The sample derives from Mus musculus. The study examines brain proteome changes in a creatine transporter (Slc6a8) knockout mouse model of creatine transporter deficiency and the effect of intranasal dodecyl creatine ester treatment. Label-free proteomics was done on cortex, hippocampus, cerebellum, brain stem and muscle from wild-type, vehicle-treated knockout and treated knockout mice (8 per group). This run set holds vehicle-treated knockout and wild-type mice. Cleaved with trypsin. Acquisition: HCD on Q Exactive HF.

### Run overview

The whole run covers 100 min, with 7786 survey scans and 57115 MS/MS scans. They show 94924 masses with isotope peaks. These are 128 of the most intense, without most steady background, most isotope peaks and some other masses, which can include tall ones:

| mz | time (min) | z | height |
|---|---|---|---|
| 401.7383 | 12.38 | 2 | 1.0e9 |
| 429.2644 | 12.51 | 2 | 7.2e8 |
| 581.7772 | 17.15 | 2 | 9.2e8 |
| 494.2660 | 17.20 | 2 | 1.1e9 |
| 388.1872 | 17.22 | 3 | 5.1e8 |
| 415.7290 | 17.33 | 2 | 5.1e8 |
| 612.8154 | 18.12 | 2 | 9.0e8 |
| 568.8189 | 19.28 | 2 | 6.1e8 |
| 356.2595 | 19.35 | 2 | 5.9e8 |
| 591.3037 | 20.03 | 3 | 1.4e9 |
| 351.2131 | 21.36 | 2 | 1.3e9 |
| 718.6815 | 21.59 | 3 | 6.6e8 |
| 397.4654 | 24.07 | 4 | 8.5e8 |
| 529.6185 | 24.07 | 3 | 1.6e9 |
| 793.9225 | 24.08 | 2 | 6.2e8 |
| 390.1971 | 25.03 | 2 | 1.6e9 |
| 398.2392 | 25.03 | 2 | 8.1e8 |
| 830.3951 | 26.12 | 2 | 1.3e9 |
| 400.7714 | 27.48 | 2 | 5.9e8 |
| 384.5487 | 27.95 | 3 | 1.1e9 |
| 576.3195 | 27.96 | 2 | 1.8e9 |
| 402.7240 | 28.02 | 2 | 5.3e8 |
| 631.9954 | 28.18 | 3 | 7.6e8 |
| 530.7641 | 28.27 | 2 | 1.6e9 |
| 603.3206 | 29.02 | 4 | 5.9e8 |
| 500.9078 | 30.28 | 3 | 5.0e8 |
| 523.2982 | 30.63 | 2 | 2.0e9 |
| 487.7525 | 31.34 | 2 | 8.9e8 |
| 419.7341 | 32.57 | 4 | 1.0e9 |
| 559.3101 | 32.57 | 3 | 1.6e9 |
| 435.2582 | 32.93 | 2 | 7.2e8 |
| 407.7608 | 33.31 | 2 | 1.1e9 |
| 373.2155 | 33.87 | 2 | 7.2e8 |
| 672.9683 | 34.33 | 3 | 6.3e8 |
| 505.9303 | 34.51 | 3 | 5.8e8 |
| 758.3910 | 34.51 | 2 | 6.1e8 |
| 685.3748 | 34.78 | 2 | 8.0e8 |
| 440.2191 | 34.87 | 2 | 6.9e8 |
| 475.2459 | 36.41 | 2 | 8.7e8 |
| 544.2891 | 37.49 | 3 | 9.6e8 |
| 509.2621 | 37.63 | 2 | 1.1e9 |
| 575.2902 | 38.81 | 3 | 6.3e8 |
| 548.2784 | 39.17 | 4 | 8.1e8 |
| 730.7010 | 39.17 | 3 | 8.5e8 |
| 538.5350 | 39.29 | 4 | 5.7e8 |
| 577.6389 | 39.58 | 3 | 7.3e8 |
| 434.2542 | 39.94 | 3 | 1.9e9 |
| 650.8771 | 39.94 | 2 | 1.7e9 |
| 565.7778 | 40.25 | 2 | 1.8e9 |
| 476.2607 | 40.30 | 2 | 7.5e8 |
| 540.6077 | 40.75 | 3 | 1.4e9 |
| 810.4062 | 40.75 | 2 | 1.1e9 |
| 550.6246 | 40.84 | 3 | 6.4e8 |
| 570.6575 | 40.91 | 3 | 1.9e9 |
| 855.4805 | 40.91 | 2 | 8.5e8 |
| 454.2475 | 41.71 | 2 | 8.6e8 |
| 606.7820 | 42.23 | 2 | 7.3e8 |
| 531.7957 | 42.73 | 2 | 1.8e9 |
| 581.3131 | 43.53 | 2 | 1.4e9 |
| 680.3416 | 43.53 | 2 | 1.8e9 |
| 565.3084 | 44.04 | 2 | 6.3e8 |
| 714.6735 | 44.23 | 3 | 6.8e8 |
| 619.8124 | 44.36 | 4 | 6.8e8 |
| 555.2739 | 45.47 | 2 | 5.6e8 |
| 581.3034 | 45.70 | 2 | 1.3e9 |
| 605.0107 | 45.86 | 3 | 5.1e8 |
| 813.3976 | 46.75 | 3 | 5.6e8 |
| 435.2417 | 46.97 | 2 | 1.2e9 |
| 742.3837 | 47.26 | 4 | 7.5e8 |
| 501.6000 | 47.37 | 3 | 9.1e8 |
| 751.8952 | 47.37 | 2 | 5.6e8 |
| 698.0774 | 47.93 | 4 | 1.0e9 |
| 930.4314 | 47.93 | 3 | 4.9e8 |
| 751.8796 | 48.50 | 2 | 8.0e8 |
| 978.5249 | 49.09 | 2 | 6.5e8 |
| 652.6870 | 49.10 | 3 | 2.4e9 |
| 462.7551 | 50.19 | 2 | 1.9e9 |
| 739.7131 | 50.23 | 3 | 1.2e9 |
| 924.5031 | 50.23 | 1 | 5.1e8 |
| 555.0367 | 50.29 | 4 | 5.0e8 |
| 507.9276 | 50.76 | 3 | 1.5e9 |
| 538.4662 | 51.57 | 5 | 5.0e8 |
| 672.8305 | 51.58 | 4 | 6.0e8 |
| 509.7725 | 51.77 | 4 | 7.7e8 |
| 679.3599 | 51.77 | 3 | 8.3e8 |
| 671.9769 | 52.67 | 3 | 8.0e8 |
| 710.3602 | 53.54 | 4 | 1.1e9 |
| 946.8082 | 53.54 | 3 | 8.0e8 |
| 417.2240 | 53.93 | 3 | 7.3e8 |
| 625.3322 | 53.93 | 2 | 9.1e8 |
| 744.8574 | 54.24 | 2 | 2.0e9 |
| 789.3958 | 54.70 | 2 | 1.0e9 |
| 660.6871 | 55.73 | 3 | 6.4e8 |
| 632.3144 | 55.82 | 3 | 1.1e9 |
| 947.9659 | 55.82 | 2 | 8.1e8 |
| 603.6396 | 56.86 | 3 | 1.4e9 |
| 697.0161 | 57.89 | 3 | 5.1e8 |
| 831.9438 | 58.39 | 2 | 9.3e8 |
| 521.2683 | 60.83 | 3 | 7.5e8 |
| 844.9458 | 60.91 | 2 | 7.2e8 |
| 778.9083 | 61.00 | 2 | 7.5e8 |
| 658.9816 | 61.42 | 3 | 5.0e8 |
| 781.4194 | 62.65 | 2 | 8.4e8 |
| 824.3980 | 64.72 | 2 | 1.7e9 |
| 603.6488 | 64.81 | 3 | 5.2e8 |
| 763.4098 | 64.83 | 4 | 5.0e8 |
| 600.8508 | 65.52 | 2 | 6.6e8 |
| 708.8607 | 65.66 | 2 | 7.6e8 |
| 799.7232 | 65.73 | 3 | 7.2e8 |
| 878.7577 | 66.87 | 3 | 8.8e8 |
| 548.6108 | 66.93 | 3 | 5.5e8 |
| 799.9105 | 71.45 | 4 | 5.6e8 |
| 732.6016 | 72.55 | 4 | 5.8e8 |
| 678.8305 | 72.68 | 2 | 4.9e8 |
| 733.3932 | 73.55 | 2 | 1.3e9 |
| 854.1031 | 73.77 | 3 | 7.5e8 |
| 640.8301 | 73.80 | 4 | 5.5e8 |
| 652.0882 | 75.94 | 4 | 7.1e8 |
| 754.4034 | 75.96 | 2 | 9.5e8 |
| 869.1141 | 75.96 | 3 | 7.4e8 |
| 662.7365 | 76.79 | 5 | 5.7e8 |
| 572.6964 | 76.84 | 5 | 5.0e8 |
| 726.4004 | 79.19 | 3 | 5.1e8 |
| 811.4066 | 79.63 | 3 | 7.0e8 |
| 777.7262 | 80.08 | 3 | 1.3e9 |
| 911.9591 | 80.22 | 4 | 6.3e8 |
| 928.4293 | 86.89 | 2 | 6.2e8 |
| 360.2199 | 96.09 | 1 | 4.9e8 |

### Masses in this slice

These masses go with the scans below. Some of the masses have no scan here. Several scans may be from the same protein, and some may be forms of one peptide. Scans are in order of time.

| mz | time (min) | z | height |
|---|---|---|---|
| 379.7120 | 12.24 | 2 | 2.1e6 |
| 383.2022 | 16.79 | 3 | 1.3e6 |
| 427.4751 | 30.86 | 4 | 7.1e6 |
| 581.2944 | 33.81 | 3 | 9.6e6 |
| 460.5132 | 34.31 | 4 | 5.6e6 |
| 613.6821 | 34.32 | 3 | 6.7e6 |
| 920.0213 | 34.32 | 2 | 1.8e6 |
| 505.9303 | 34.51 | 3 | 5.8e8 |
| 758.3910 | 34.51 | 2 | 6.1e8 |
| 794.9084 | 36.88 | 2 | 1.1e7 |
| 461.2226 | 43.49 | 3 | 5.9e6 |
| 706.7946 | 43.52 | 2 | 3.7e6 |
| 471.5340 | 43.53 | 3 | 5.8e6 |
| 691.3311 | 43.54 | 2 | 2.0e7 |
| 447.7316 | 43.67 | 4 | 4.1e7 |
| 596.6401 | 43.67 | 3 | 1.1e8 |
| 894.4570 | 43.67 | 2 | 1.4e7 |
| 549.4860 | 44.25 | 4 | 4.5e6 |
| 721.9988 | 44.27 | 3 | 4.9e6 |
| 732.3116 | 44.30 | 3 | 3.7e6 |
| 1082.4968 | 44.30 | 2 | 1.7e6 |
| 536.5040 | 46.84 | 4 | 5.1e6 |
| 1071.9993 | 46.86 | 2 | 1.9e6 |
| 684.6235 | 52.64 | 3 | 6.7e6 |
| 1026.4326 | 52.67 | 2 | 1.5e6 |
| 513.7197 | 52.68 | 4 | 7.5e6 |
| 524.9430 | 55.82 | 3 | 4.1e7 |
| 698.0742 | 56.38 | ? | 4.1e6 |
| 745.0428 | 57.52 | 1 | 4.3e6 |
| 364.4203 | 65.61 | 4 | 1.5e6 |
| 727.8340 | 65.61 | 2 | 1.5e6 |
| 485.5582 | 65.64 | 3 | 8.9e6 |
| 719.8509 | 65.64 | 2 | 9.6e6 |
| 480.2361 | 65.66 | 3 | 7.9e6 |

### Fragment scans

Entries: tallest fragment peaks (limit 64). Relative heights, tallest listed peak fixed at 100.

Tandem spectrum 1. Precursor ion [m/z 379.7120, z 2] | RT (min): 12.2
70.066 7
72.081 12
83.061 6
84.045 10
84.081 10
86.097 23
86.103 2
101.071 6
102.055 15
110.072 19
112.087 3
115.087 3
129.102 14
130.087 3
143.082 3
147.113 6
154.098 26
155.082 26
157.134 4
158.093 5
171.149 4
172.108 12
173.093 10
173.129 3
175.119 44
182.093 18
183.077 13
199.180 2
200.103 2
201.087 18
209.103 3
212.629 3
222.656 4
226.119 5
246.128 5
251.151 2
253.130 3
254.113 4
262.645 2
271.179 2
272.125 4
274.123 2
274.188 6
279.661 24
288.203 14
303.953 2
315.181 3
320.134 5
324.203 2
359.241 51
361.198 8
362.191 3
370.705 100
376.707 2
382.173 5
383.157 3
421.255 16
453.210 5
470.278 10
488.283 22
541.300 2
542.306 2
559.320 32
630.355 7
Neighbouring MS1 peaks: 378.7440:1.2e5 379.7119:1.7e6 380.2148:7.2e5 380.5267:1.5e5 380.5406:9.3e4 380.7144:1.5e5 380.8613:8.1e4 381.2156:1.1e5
Putative IDs:
- QAAEAIR, 0.99
Peak annotations:
84.045  imm E-H2O
86.097  imm L/I
101.071  a(1)+
102.055  imm E
112.087  imm R-NH3
115.087  AA-CO internal
143.082  AA internal
158.093  y(1)-NH3+
172.108  a(2)+
173.093  AE-CO internal
175.119  y(1)+
182.093  b(2)-H2O+
183.077  b(2)-NH3+
200.103  b(2)+
201.087  AE internal
253.130  b(3)-H2O+
254.113  b(3)-NH3+
271.179  y(2)-NH3+
272.125  AAE internal
288.203  y(2)+
359.241  y(3)+
370.705  precursor-H2O++
382.173  b(4)-H2O+
383.157  b(4)-NH3+
453.210  b(5)-H2O+
470.278  y(4)-H2O+
488.283  y(4)+
559.320  y(5)+
630.355  y(6)+

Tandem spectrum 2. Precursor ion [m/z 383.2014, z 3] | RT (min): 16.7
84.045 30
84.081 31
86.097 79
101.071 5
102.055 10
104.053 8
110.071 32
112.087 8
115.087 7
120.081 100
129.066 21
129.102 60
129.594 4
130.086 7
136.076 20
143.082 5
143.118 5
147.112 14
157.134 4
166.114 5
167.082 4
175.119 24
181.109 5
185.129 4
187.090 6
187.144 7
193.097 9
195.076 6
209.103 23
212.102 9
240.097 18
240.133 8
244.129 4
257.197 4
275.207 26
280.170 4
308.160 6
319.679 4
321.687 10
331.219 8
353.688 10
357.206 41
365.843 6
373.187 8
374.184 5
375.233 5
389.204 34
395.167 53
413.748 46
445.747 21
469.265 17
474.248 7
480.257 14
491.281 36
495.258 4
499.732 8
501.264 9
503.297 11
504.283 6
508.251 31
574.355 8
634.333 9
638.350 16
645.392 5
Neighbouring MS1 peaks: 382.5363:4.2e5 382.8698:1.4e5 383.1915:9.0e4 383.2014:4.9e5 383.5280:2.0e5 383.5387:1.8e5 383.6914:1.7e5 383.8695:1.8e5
Putative IDs:
- EQLAM(ox)VERR, 0.99
Peak annotations:
84.045  imm E-H2O
86.097  imm L/I
101.071  imm Q
102.055  a(1)+
104.053  imm M
112.087  imm R-NH3
166.114  y(2)++
175.119  y(1)+
240.097  b(2)-H2O+
280.170  y(4)++
321.687  y(5)-CH4SO++
331.219  y(2)+
353.688  y(5)++
357.206  y(6)-CH4SO++
389.204  y(6)++
413.748  y(7)-CH4SO++
445.747  y(7)++
501.264  y(8)-NH3++
Likely interfering peptide: HAADIFSEKK [z=3] - y(1)+ 147.112, b(2)+ 209.103, y(2)+ 275.207, b(4)+ 395.167, y(4)+ 491.281, b(5)+ 508.251, y(5)+ 638.350

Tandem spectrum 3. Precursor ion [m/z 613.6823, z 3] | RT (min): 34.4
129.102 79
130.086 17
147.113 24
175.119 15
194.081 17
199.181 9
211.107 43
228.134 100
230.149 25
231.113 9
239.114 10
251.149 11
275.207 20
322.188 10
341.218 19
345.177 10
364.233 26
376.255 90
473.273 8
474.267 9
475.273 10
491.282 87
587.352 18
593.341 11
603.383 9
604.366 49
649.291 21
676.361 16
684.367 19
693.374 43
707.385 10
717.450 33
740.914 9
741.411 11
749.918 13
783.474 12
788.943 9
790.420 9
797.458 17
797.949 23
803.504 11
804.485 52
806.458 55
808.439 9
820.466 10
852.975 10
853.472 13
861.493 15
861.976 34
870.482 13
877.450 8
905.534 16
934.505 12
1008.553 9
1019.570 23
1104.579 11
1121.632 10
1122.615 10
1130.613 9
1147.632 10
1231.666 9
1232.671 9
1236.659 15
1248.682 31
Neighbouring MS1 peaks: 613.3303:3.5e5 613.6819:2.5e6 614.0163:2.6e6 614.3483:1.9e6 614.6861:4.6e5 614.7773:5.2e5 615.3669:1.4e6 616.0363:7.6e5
Putative IDs:
- VQLLHTQNTSLIN(deam)TKK, 0.99
Peak annotations:
129.102  y(1)-H2O+
130.086  y(1)-NH3+
147.113  y(1)+
211.107  b(2)-NH3+
228.134  b(2)+
230.149  TK internal
239.114  HT internal
251.149  LH internal
275.207  y(2)+
341.218  b(3)+
345.177  N(deam)TK internal
364.233  LLH internal
376.255  y(3)+
473.273  y(4)-H2O+
491.282  y(4)+
604.366  y(5)+
684.367  y(12)-H2O++
693.374  y(12)++
717.450  y(6)+
740.914  y(13)-H2O++
741.411  y(13)-NH3++
749.918  y(13)++
797.458  y(14)-H2O++
797.949  y(14)-NH3++
804.485  y(7)+
806.458  y(14)++
820.466  b(7)+
861.493  y(15)-H2O++
861.976  y(15)-NH3++
870.482  y(15)++
905.534  y(8)+
934.505  b(8)+
1019.570  y(9)+
1104.579  b(10)-H2O+
1130.613  y(10)-NH3+
1147.632  y(10)+
1231.666  y(11)-NH3+
1232.671  y(11)-NH3+ iso1
1248.682  y(11)+

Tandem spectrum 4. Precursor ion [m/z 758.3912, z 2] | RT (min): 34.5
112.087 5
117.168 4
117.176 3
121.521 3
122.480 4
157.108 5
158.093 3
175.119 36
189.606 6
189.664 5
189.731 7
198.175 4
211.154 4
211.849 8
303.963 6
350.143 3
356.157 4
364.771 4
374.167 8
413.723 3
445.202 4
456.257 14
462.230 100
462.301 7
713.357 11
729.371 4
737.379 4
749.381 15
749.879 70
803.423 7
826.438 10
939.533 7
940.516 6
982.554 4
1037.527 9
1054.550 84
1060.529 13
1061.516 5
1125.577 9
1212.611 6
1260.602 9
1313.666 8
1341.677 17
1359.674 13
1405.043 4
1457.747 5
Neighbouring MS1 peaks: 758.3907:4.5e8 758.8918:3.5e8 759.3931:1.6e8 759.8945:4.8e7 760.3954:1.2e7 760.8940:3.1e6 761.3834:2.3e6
Putative IDs:
- RVAEQELLDASER, 0.99
Peak annotations:
112.087  imm R-NH3
157.108  y(1)-H2O+
158.093  y(1)-NH3+
175.119  y(1)+
374.167  y(3)-NH3+
413.723  b(7)++
445.202  y(4)-NH3+
456.257  b(4)+
462.230  y(4)+
713.357  b(6)+
749.381  precursor-H2O++
749.879  precursor-NH3++
803.423  y(7)+
826.438  b(7)+
939.533  b(8)+
1037.527  b(9)-NH3+
1054.550  b(9)+
1060.529  y(9)+
1125.577  b(10)+
1212.611  b(11)+
1260.602  y(11)+
1313.666  a(12)+
1341.677  b(12)+
1359.674  y(12)+

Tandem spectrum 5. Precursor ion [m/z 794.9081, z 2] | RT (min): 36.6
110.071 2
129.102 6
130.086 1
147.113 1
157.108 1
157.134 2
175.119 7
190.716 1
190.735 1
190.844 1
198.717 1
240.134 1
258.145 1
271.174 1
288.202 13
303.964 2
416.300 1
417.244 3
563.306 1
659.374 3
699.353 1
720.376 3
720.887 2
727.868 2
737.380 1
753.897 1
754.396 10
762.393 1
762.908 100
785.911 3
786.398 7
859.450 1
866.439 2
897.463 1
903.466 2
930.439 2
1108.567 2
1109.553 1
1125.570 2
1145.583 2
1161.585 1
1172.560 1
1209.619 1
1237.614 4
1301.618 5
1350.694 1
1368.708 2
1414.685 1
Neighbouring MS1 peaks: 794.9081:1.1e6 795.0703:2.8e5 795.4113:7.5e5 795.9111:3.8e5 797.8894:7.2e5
Putative IDs:
- RANLM(ox)QAEIEELR, 0.90
Peak annotations:
157.108  y(1)-H2O+
175.119  y(1)+
271.174  y(2)-NH3+
288.202  y(2)+
417.244  y(3)+
659.374  y(5)+
699.353  b(12)-NH3++
762.908  precursor-CH4SO++
785.911  precursor-H2O++
786.398  precursor-NH3++
859.450  y(7)+
930.439  b(8)+
1108.567  b(10)-CH4SO+
1172.560  b(10)+
1237.614  b(11)-CH4SO+
1301.618  b(11)+
1350.694  b(12)-CH4SO+
1368.708  y(12)-CH4SO+
1414.685  b(12)+

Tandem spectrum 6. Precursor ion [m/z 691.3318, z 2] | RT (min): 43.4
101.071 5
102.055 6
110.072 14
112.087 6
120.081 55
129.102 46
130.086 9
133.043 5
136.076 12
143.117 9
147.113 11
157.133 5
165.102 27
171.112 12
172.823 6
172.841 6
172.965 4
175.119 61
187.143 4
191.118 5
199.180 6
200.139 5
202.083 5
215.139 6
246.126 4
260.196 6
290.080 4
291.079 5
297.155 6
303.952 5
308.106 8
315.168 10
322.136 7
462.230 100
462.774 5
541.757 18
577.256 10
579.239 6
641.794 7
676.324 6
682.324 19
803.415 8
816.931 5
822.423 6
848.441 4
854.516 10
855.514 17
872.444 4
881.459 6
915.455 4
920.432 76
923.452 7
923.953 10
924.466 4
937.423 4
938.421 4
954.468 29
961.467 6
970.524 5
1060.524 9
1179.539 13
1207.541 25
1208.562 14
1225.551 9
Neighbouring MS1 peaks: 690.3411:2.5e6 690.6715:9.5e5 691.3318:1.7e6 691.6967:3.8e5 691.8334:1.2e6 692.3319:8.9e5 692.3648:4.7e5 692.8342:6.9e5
Relative to scan 4, this peptide measures about 134.12 Da lighter. Recurring here: scan 4's y(1)+ and y(4)+. Moved by the same mass: scan 4's b(6)+ to 579.239 (b(5)+ here), b(9)+ to 920.432 (b(8)+ here), b(12)+ to 1207.541 (b(11)+ here).
Putative IDs:
- VAEQELLDASER + a sodium ion in place of a proton (+21.982 Da) (site open), 0.90
Peak annotations:
101.071  imm Q
102.055  imm E
112.087  imm R-NH3
143.117  a(2)+
171.112  b(2)+
175.119  y(1)+
462.230  y(4)+
541.757  y(9)++
577.256  y(5)+
579.239  b(5)+
641.794  y(11)++
682.324  precursor-H2O++
920.432  b(8)+
937.423  y(8)-NH3+
938.421  y(8)-NH3+ iso1
1207.541  b(11)+

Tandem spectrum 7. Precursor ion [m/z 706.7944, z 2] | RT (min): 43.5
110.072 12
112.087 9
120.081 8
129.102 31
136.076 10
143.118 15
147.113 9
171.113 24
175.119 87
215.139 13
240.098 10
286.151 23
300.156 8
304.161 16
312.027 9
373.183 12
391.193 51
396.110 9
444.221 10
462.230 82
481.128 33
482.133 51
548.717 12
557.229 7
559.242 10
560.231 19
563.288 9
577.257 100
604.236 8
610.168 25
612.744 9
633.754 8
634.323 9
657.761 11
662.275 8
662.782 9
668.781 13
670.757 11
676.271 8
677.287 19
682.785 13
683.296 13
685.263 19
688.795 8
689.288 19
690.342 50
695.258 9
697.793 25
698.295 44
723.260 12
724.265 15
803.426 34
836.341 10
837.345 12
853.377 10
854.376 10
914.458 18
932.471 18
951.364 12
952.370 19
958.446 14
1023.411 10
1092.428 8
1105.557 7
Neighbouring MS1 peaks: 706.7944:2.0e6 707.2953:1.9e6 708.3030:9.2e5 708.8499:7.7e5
Putative IDs: unassigned

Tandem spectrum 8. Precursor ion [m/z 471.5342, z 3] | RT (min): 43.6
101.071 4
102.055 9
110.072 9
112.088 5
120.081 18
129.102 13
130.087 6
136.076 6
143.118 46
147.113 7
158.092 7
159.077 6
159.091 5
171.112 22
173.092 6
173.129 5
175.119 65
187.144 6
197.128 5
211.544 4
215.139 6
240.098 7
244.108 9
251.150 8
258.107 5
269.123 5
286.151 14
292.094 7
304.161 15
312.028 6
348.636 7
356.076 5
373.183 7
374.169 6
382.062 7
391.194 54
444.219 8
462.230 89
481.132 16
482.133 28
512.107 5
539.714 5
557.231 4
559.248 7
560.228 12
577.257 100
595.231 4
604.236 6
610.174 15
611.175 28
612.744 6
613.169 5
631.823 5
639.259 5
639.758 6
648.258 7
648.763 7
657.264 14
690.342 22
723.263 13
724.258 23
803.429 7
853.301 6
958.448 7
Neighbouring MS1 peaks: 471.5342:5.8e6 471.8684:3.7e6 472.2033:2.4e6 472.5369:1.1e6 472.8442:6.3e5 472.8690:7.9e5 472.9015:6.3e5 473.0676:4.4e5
Compared with scan 6, the neutral mass is about 30.93 Da heavier. Recurring here: that scan's b(2)+, y(1)+, y(4)+ and y(5)+. Moved by the same mass, divided by the ion's charge: that scan's b(5)+ to 610.174, y(11)++ to 657.264.
Putative IDs:
- VAEQELLDASER + an iron(III) ion in place of three protons (+52.911 Da) (site open), 0.90
Peak annotations:
101.071  imm Q
102.055  imm E
112.088  imm R-NH3
143.118  a(2)+
158.092  y(1)-NH3+
159.077  AS internal
171.112  b(2)+
175.119  y(1)+
240.098  QE-H2O internal
258.107  QE internal
286.151  y(2)-H2O+
304.161  y(2)+
373.183  y(3)-H2O+
374.169  y(3)-NH3+
391.194  y(3)+
444.219  y(4)-H2O+
462.230  y(4)+
481.132  b(4)+
559.248  y(5)-H2O+
560.228  y(5)-NH3+
577.257  y(5)+
610.174  b(5)+
612.744  y(10)-H2O++
648.258  y(11)-H2O++
648.763  y(11)-H2O++ iso1
657.264  y(11)++
690.342  y(6)+
723.263  b(6)+
803.429  y(7)+

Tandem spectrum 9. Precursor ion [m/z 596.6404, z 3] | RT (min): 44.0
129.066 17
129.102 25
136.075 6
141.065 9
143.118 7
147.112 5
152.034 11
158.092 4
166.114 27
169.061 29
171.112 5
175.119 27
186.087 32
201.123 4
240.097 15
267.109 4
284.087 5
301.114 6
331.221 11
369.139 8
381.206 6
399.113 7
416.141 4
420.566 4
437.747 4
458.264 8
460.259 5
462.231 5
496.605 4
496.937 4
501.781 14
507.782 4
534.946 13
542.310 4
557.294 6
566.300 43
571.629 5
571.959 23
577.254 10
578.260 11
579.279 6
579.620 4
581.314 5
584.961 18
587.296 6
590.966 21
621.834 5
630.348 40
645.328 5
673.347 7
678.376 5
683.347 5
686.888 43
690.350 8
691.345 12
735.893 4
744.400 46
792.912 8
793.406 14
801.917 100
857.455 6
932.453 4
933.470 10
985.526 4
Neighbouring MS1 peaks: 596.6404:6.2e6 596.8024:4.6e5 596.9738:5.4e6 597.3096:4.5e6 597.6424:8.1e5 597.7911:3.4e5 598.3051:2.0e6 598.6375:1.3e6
Relative to scan 2, the neutral mass is about 640.32 Da heavier. Recurring here: scan 2's y(1)+, y(2)+ and y(2)++.
Putative IDs:
- GQDDLKEQLAMVERR, 0.99
Peak annotations:
158.092  a(2)+
166.114  y(2)++
169.061  b(2)-NH3+
175.119  y(1)+
186.087  b(2)+
284.087  b(3)-NH3+
301.114  b(3)+
331.221  y(2)+
381.206  y(6)++
399.113  b(4)-NH3+
416.141  b(4)+
437.747  y(7)++
460.259  y(3)+
496.605  y(12)+++
496.937  y(12)+++ iso1
501.781  y(8)++
534.946  y(13)+++
542.310  y(4)-NH3+
557.294  y(9)-H2O++
566.300  y(9)++
590.966  precursor-NH3+++
621.834  y(10)-NH3++
630.348  y(10)++
673.347  y(5)-NH3+
678.376  y(11)-NH3++
686.888  y(11)++
735.893  y(12)-NH3++
744.400  y(12)++
792.912  y(13)-H2O++
793.406  y(13)-NH3++
801.917  y(13)++
985.526  y(8)-NH3+

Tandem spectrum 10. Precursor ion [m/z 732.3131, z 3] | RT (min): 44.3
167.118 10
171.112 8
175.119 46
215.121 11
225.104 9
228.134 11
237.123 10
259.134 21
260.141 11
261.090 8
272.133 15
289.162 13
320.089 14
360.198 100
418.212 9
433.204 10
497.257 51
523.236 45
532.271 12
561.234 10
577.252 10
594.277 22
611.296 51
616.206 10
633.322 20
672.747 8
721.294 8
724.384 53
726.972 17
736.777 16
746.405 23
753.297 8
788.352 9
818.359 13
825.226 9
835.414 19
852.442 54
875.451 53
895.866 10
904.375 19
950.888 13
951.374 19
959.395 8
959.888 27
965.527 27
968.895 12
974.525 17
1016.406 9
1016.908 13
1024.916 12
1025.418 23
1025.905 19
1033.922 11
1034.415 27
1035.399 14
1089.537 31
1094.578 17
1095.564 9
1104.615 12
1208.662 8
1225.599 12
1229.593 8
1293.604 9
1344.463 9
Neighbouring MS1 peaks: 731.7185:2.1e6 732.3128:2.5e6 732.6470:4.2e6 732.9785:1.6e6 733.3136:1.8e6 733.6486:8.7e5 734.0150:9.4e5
Putative IDs:
- KMEGDLNEMEIQLNHANR and an iron(III) ion in place of three protons (+52.911 Da), position not fixed by the fragments, 0.90
Peak annotations:
175.119  y(1)+
228.134  LN internal
260.141  b(2)+
261.090  ME internal
272.133  y(2)-NH3+
289.162  y(2)+
360.198  y(3)+
418.212  y(7)-NH3++
497.257  y(4)+
561.234  b(5)+
594.277  y(5)-NH3+
611.296  y(5)+
724.384  y(6)+
788.352  b(7)+
835.414  y(7)-NH3+
852.442  y(7)+
959.395  y(16)-H2O++
959.888  y(16)-NH3++
965.527  y(8)+
1024.916  y(17)-H2O++
1025.418  y(17)-H2O++ iso1
1033.922  y(17)++
1094.578  y(9)+
1225.599  y(10)+

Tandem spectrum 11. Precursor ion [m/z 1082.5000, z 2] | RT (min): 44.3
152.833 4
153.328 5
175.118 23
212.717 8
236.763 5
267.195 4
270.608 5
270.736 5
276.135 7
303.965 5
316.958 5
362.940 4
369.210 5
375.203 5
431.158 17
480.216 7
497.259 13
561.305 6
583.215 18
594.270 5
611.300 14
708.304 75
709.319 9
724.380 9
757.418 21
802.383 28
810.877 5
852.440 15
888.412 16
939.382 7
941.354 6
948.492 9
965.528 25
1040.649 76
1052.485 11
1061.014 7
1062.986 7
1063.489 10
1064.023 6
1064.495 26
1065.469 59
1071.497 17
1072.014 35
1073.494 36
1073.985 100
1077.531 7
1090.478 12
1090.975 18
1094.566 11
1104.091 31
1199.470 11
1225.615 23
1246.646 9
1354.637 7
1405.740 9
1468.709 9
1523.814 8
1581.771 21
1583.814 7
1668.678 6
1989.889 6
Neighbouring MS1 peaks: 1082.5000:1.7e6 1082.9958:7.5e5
Against scan 10, this peptide measures about 30.93 Da lighter. The peaks in common include scan 10's y(1)+, y(4)+, y(5)+, y(6)+, y(7)+, y(8)+, y(9)+ and y(10)+.
Putative IDs:
- KMEGDLNEMEIQLNHANR plus a sodium ion in place of a proton (+21.982 Da), site not determined, 0.90
Peak annotations:
175.118  y(1)+
497.259  y(4)+
583.215  b(5)+
594.270  y(5)-NH3+
611.300  y(5)+
724.380  y(6)+
852.440  y(7)+
939.382  b(8)+
948.492  y(8)-NH3+
965.528  y(8)+
1073.494  precursor-H2O++
1073.985  precursor-NH3++
1077.531  y(9)-NH3+
1094.566  y(9)+
1199.470  b(10)+
1225.615  y(10)+
1354.637  y(11)+
1468.709  y(12)+
1581.771  y(13)+
1989.889  b(17)+

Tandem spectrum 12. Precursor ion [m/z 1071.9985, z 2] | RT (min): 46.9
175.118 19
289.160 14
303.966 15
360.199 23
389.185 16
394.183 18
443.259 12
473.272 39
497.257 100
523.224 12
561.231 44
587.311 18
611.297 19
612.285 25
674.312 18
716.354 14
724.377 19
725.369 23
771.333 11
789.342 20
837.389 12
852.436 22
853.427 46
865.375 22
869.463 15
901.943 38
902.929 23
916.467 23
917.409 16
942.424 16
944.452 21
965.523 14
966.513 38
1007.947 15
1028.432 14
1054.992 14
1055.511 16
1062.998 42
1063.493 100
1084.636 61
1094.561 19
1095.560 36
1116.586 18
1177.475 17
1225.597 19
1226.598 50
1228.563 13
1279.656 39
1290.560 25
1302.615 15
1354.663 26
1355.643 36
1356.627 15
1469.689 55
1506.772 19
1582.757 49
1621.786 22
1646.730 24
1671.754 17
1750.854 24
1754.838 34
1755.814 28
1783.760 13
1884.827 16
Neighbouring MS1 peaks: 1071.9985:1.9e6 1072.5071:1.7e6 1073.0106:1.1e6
Against scan 10, the neutral mass is about 51.94 Da lighter. Recurring here: scan 10's b(5)+, y(1)+, y(2)+, y(3)+ and y(4)+. Shifted by that mass, divided by the ion's charge: that scan's y(17)++ to 1007.947.
Putative IDs:
- KMEGDLNEMEIQLN(deam)HANR, 0.95
Peak annotations:
175.118  y(1)+
289.160  y(2)+
360.199  y(3)+
389.185  b(3)+
497.257  y(4)+
561.231  b(5)+
612.285  y(5)+
674.312  b(6)+
725.369  y(6)+
771.333  b(7)-NH3+
853.427  y(7)+
917.409  b(8)+
942.424  y(16)++
966.513  y(8)+
1007.947  y(17)++
1062.998  precursor-H2O++
1063.493  precursor-NH3++
1095.560  y(9)+
1177.475  b(10)+
1226.598  y(10)+
1290.560  b(11)+
1355.643  y(11)+
1469.689  y(12)+
1582.757  y(13)+
1646.730  b(14)+
1754.838  y(15)+

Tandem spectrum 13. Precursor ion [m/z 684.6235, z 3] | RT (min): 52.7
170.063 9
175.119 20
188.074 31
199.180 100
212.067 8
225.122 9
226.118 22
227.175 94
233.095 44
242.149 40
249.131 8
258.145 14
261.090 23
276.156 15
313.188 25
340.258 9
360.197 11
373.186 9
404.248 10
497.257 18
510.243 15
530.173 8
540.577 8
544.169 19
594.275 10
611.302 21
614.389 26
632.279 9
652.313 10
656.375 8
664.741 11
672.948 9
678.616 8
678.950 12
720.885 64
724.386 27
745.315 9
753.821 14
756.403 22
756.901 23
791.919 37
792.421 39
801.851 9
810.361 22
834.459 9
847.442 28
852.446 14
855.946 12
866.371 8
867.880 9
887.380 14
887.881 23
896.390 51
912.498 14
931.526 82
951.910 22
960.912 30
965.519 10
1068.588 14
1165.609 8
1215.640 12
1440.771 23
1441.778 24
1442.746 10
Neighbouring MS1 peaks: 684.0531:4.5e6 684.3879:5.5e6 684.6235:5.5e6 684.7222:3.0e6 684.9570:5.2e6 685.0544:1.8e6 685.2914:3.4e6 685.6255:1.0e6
Relative to scan 12, the neutral mass is about 91.13 Da lighter. Shared peaks include scan 12's y(1)+, y(3)+ and y(4)+.
Putative IDs:
- MEGDLNEMEIQLNHANR and a calcium ion in place of two protons (+37.947 Da), position not fixed by the fragments, 0.90
Peak annotations:
175.119  y(1)+
233.095  a(2)+
249.131  y(4)++
261.090  b(2)+
360.197  y(3)+
497.257  y(4)+
594.275  y(5)-NH3+
611.302  y(5)+
632.279  y(10)++
678.616  precursor-H2O+++
678.950  precursor-NH3+++
724.386  y(6)+
745.315  y(12)-NH3++
753.821  y(12)++
801.851  y(13)-NH3++
810.361  y(13)++
852.446  y(7)+
867.880  y(14)++
887.380  y(15)-H2O++
887.881  y(15)-NH3++
896.390  y(15)++
951.910  y(16)-H2O++
960.912  y(16)++
965.519  y(8)+

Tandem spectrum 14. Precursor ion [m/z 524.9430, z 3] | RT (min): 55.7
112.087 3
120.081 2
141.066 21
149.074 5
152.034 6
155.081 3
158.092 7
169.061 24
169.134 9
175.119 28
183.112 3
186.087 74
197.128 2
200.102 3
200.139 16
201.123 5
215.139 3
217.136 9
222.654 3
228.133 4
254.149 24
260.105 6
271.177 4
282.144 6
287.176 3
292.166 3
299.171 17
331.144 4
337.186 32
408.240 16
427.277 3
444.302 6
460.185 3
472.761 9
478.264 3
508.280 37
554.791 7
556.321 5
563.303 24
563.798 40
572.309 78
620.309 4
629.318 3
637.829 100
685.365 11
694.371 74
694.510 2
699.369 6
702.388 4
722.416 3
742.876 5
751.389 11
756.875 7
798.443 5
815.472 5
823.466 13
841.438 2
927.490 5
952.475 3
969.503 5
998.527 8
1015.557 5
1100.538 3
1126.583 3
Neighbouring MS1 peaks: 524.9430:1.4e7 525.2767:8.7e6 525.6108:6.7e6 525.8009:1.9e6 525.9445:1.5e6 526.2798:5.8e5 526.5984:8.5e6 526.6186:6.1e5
Putative IDs: no confident match

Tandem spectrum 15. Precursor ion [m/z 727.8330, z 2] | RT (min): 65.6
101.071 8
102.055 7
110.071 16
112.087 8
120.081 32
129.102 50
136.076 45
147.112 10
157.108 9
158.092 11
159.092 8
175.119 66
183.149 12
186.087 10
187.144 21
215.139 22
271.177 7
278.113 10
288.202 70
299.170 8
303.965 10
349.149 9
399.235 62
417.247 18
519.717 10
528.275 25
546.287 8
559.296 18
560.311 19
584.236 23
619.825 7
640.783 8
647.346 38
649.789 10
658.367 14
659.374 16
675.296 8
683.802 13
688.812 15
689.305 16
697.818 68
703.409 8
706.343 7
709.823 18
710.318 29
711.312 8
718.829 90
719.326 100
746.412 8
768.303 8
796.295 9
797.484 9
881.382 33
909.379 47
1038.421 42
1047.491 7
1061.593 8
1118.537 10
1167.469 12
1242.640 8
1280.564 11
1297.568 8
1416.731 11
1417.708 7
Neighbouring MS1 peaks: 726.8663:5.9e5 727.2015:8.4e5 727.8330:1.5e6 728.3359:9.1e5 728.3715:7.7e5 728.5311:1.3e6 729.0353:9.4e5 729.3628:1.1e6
Against scan 5, this peptide measures about 134.15 Da lighter. Shared peaks include that scan's y(1)+, y(2)+, y(3)+ and y(5)+. Moved by the same mass: that scan's b(8)+ to 796.295 (b(7)+ here), b(10)+ to 1038.421 (b(9)+ here), b(11)+ to 1167.469 (b(10)+ here).
Putative IDs:
- ANLMQAEIEELR plus a calcium ion in place of two protons (+37.947 Da), site not determined, 0.90
Peak annotations:
101.071  imm Q
102.055  imm E
112.087  imm R-NH3
157.108  y(1)-H2O+
158.092  a(2)+
175.119  y(1)+
186.087  b(2)+
271.177  a(3)+
288.202  y(2)+
299.170  b(3)+
399.235  y(3)-H2O+
417.247  y(3)+
528.275  y(4)-H2O+
546.287  y(4)+
659.374  y(5)+
683.802  y(11)-NH3++
718.829  precursor-H2O++
719.326  precursor-NH3++
768.303  a(7)+
796.295  b(7)+
881.382  a(8)+
909.379  b(8)+
1038.421  b(9)+
1167.469  b(10)+

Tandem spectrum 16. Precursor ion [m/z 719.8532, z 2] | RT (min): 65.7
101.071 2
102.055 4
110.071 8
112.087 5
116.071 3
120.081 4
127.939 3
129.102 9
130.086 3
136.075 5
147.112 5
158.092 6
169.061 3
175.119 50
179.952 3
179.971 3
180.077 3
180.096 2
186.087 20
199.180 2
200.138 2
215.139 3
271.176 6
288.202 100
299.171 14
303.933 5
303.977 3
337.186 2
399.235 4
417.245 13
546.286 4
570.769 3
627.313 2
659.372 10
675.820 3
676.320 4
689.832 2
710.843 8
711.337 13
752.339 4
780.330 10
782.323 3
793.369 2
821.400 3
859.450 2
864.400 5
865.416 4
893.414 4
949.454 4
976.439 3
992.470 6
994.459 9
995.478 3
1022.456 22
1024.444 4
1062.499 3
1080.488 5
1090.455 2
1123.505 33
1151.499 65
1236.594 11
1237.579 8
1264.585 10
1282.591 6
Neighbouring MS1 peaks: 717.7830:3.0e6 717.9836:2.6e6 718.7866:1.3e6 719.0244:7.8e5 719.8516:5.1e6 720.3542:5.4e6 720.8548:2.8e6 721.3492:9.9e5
Relative to scan 15, the neutral mass is about 15.96 Da lighter. Recurring here: scan 15's b(2)+, b(3)+, y(1)+, y(2)+, y(3)+, y(4)+ and y(5)+. Shifted by that mass: scan 15's b(7)+ to 780.330, b(8)+ to 893.414, b(9)+ to 1022.456, b(10)+ to 1151.499.
Putative IDs:
- ANLMQAEIEELR with a sodium ion in place of a proton (+21.982 Da); the site is not settled, 0.90
Peak annotations:
101.071  imm Q
102.055  imm E
112.087  imm R-NH3
158.092  a(2)+
169.061  b(2)-NH3+
175.119  y(1)+
186.087  b(2)+
271.176  a(3)+
288.202  y(2)+
299.171  b(3)+
399.235  y(3)-H2O+
417.245  y(3)+
546.286  y(4)+
570.769  y(9)++
627.313  y(10)++
659.372  y(5)+
675.820  y(11)-NH3++
676.320  y(11)-NH3++ iso1
710.843  precursor-H2O++
711.337  precursor-NH3++
752.339  a(7)+
780.330  b(7)+
793.369  y(6)-NH3+
864.400  y(7)-NH3+
865.416  a(8)+
893.414  b(8)+
992.470  y(8)-NH3+
994.459  a(9)+
1022.456  b(9)+
1123.505  y(9)-NH3+
1151.499  b(10)+
1236.594  y(10)-NH3+
1264.585  b(11)+

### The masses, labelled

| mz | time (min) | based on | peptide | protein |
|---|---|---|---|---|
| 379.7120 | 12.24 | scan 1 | QAAEAIR | Myh4 |
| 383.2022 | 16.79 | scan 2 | EQLAM(ox)VERR | Myh4 (or a close relative) |
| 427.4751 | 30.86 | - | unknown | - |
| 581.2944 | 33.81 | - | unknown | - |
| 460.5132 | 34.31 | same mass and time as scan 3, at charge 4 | VQLLHTQNTSLIN(deam)TKK | Myh4 (or a close relative) |
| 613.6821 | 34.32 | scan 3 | VQLLHTQNTSLIN(deam)TKK | Myh4 (or a close relative) |
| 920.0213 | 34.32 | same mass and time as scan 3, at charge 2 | VQLLHTQNTSLIN(deam)TKK | Myh4 (or a close relative) |
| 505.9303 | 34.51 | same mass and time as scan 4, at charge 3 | RVAEQELLDASER | Myh4 |
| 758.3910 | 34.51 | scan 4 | RVAEQELLDASER | Myh4 |
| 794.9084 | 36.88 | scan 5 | RANLM(ox)QAEIEELR | Myh4 |
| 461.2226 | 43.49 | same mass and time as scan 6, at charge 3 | VAEQELLDASER with a sodium ion in place of a proton (+21.982 Da) (unlocalised) | Myh4 |
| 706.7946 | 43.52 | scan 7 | unknown | - |
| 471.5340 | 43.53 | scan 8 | VAEQELLDASER with an iron(III) ion in place of three protons (+52.911 Da) (unlocalised) | Myh4 |
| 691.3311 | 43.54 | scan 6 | VAEQELLDASER and a sodium ion in place of a proton (+21.982 Da), position not fixed by the fragments | Myh4 |
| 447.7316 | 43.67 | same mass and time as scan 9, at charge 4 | GQDDLKEQLAMVERR | Myh4 |
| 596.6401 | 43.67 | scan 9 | GQDDLKEQLAMVERR | Myh4 |
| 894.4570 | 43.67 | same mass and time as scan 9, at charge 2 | GQDDLKEQLAMVERR | Myh4 |
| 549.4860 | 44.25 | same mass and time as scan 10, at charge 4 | KMEGDLNEMEIQLNHANR with an iron(III) ion in place of three protons (+52.911 Da); the site is not settled | Myh4 (or a close relative) |
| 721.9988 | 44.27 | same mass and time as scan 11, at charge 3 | KMEGDLNEMEIQLNHANR + a sodium ion in place of a proton (+21.982 Da) (site open) | Myh4 (or a close relative) |
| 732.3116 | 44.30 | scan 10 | KMEGDLNEMEIQLNHANR with an iron(III) ion in place of three protons (+52.911 Da) (unlocalised) | Myh4 (or a close relative) |
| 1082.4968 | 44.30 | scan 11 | KMEGDLNEMEIQLNHANR plus a sodium ion in place of a proton (+21.982 Da), site not determined | Myh4 (or a close relative) |
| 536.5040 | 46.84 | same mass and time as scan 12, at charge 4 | KMEGDLNEMEIQLN(deam)HANR | Myh4 (or a close relative) |
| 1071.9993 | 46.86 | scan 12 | KMEGDLNEMEIQLN(deam)HANR | Myh4 (or a close relative) |
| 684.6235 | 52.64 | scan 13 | MEGDLNEMEIQLNHANR with a calcium ion in place of two protons (+37.947 Da); the site is not settled | Myh4 (or a close relative) |
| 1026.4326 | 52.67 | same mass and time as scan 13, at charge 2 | MEGDLNEMEIQLNHANR with a calcium ion in place of two protons (+37.947 Da); the site is not settled | Myh4 (or a close relative) |
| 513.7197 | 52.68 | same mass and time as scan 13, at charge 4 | MEGDLNEMEIQLNHANR plus a calcium ion in place of two protons (+37.947 Da), site not determined | Myh4 (or a close relative) |
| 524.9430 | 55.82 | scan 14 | unknown | - |
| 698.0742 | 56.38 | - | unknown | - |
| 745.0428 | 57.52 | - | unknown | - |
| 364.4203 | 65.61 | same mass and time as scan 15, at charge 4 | ANLMQAEIEELR with a calcium ion in place of two protons (+37.947 Da); the site is not settled | Myh4 |
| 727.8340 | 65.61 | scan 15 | ANLMQAEIEELR plus a calcium ion in place of two protons (+37.947 Da), site not determined | Myh4 |
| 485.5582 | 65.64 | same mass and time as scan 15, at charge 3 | ANLMQAEIEELR with a calcium ion in place of two protons (+37.947 Da) (unlocalised) | Myh4 |
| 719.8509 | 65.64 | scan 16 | ANLMQAEIEELR with a sodium ion in place of a proton (+21.982 Da); the site is not settled | Myh4 |
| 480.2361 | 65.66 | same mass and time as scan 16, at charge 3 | ANLMQAEIEELR and a sodium ion in place of a proton (+21.982 Da), position not fixed by the fragments | Myh4 |

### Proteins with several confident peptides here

- Scans 1, 2, 3, 4, 5, 6, 8, 9, 10, 11, 12, 13, 15 and 16: 10 peptides of Myosin-4 (Myh4, Q5SX39). These scans cover residues 1621-1645, 1667-1693 and 1704-1732 of its 1939 residues. 4 of the peptides could also come from a close relative.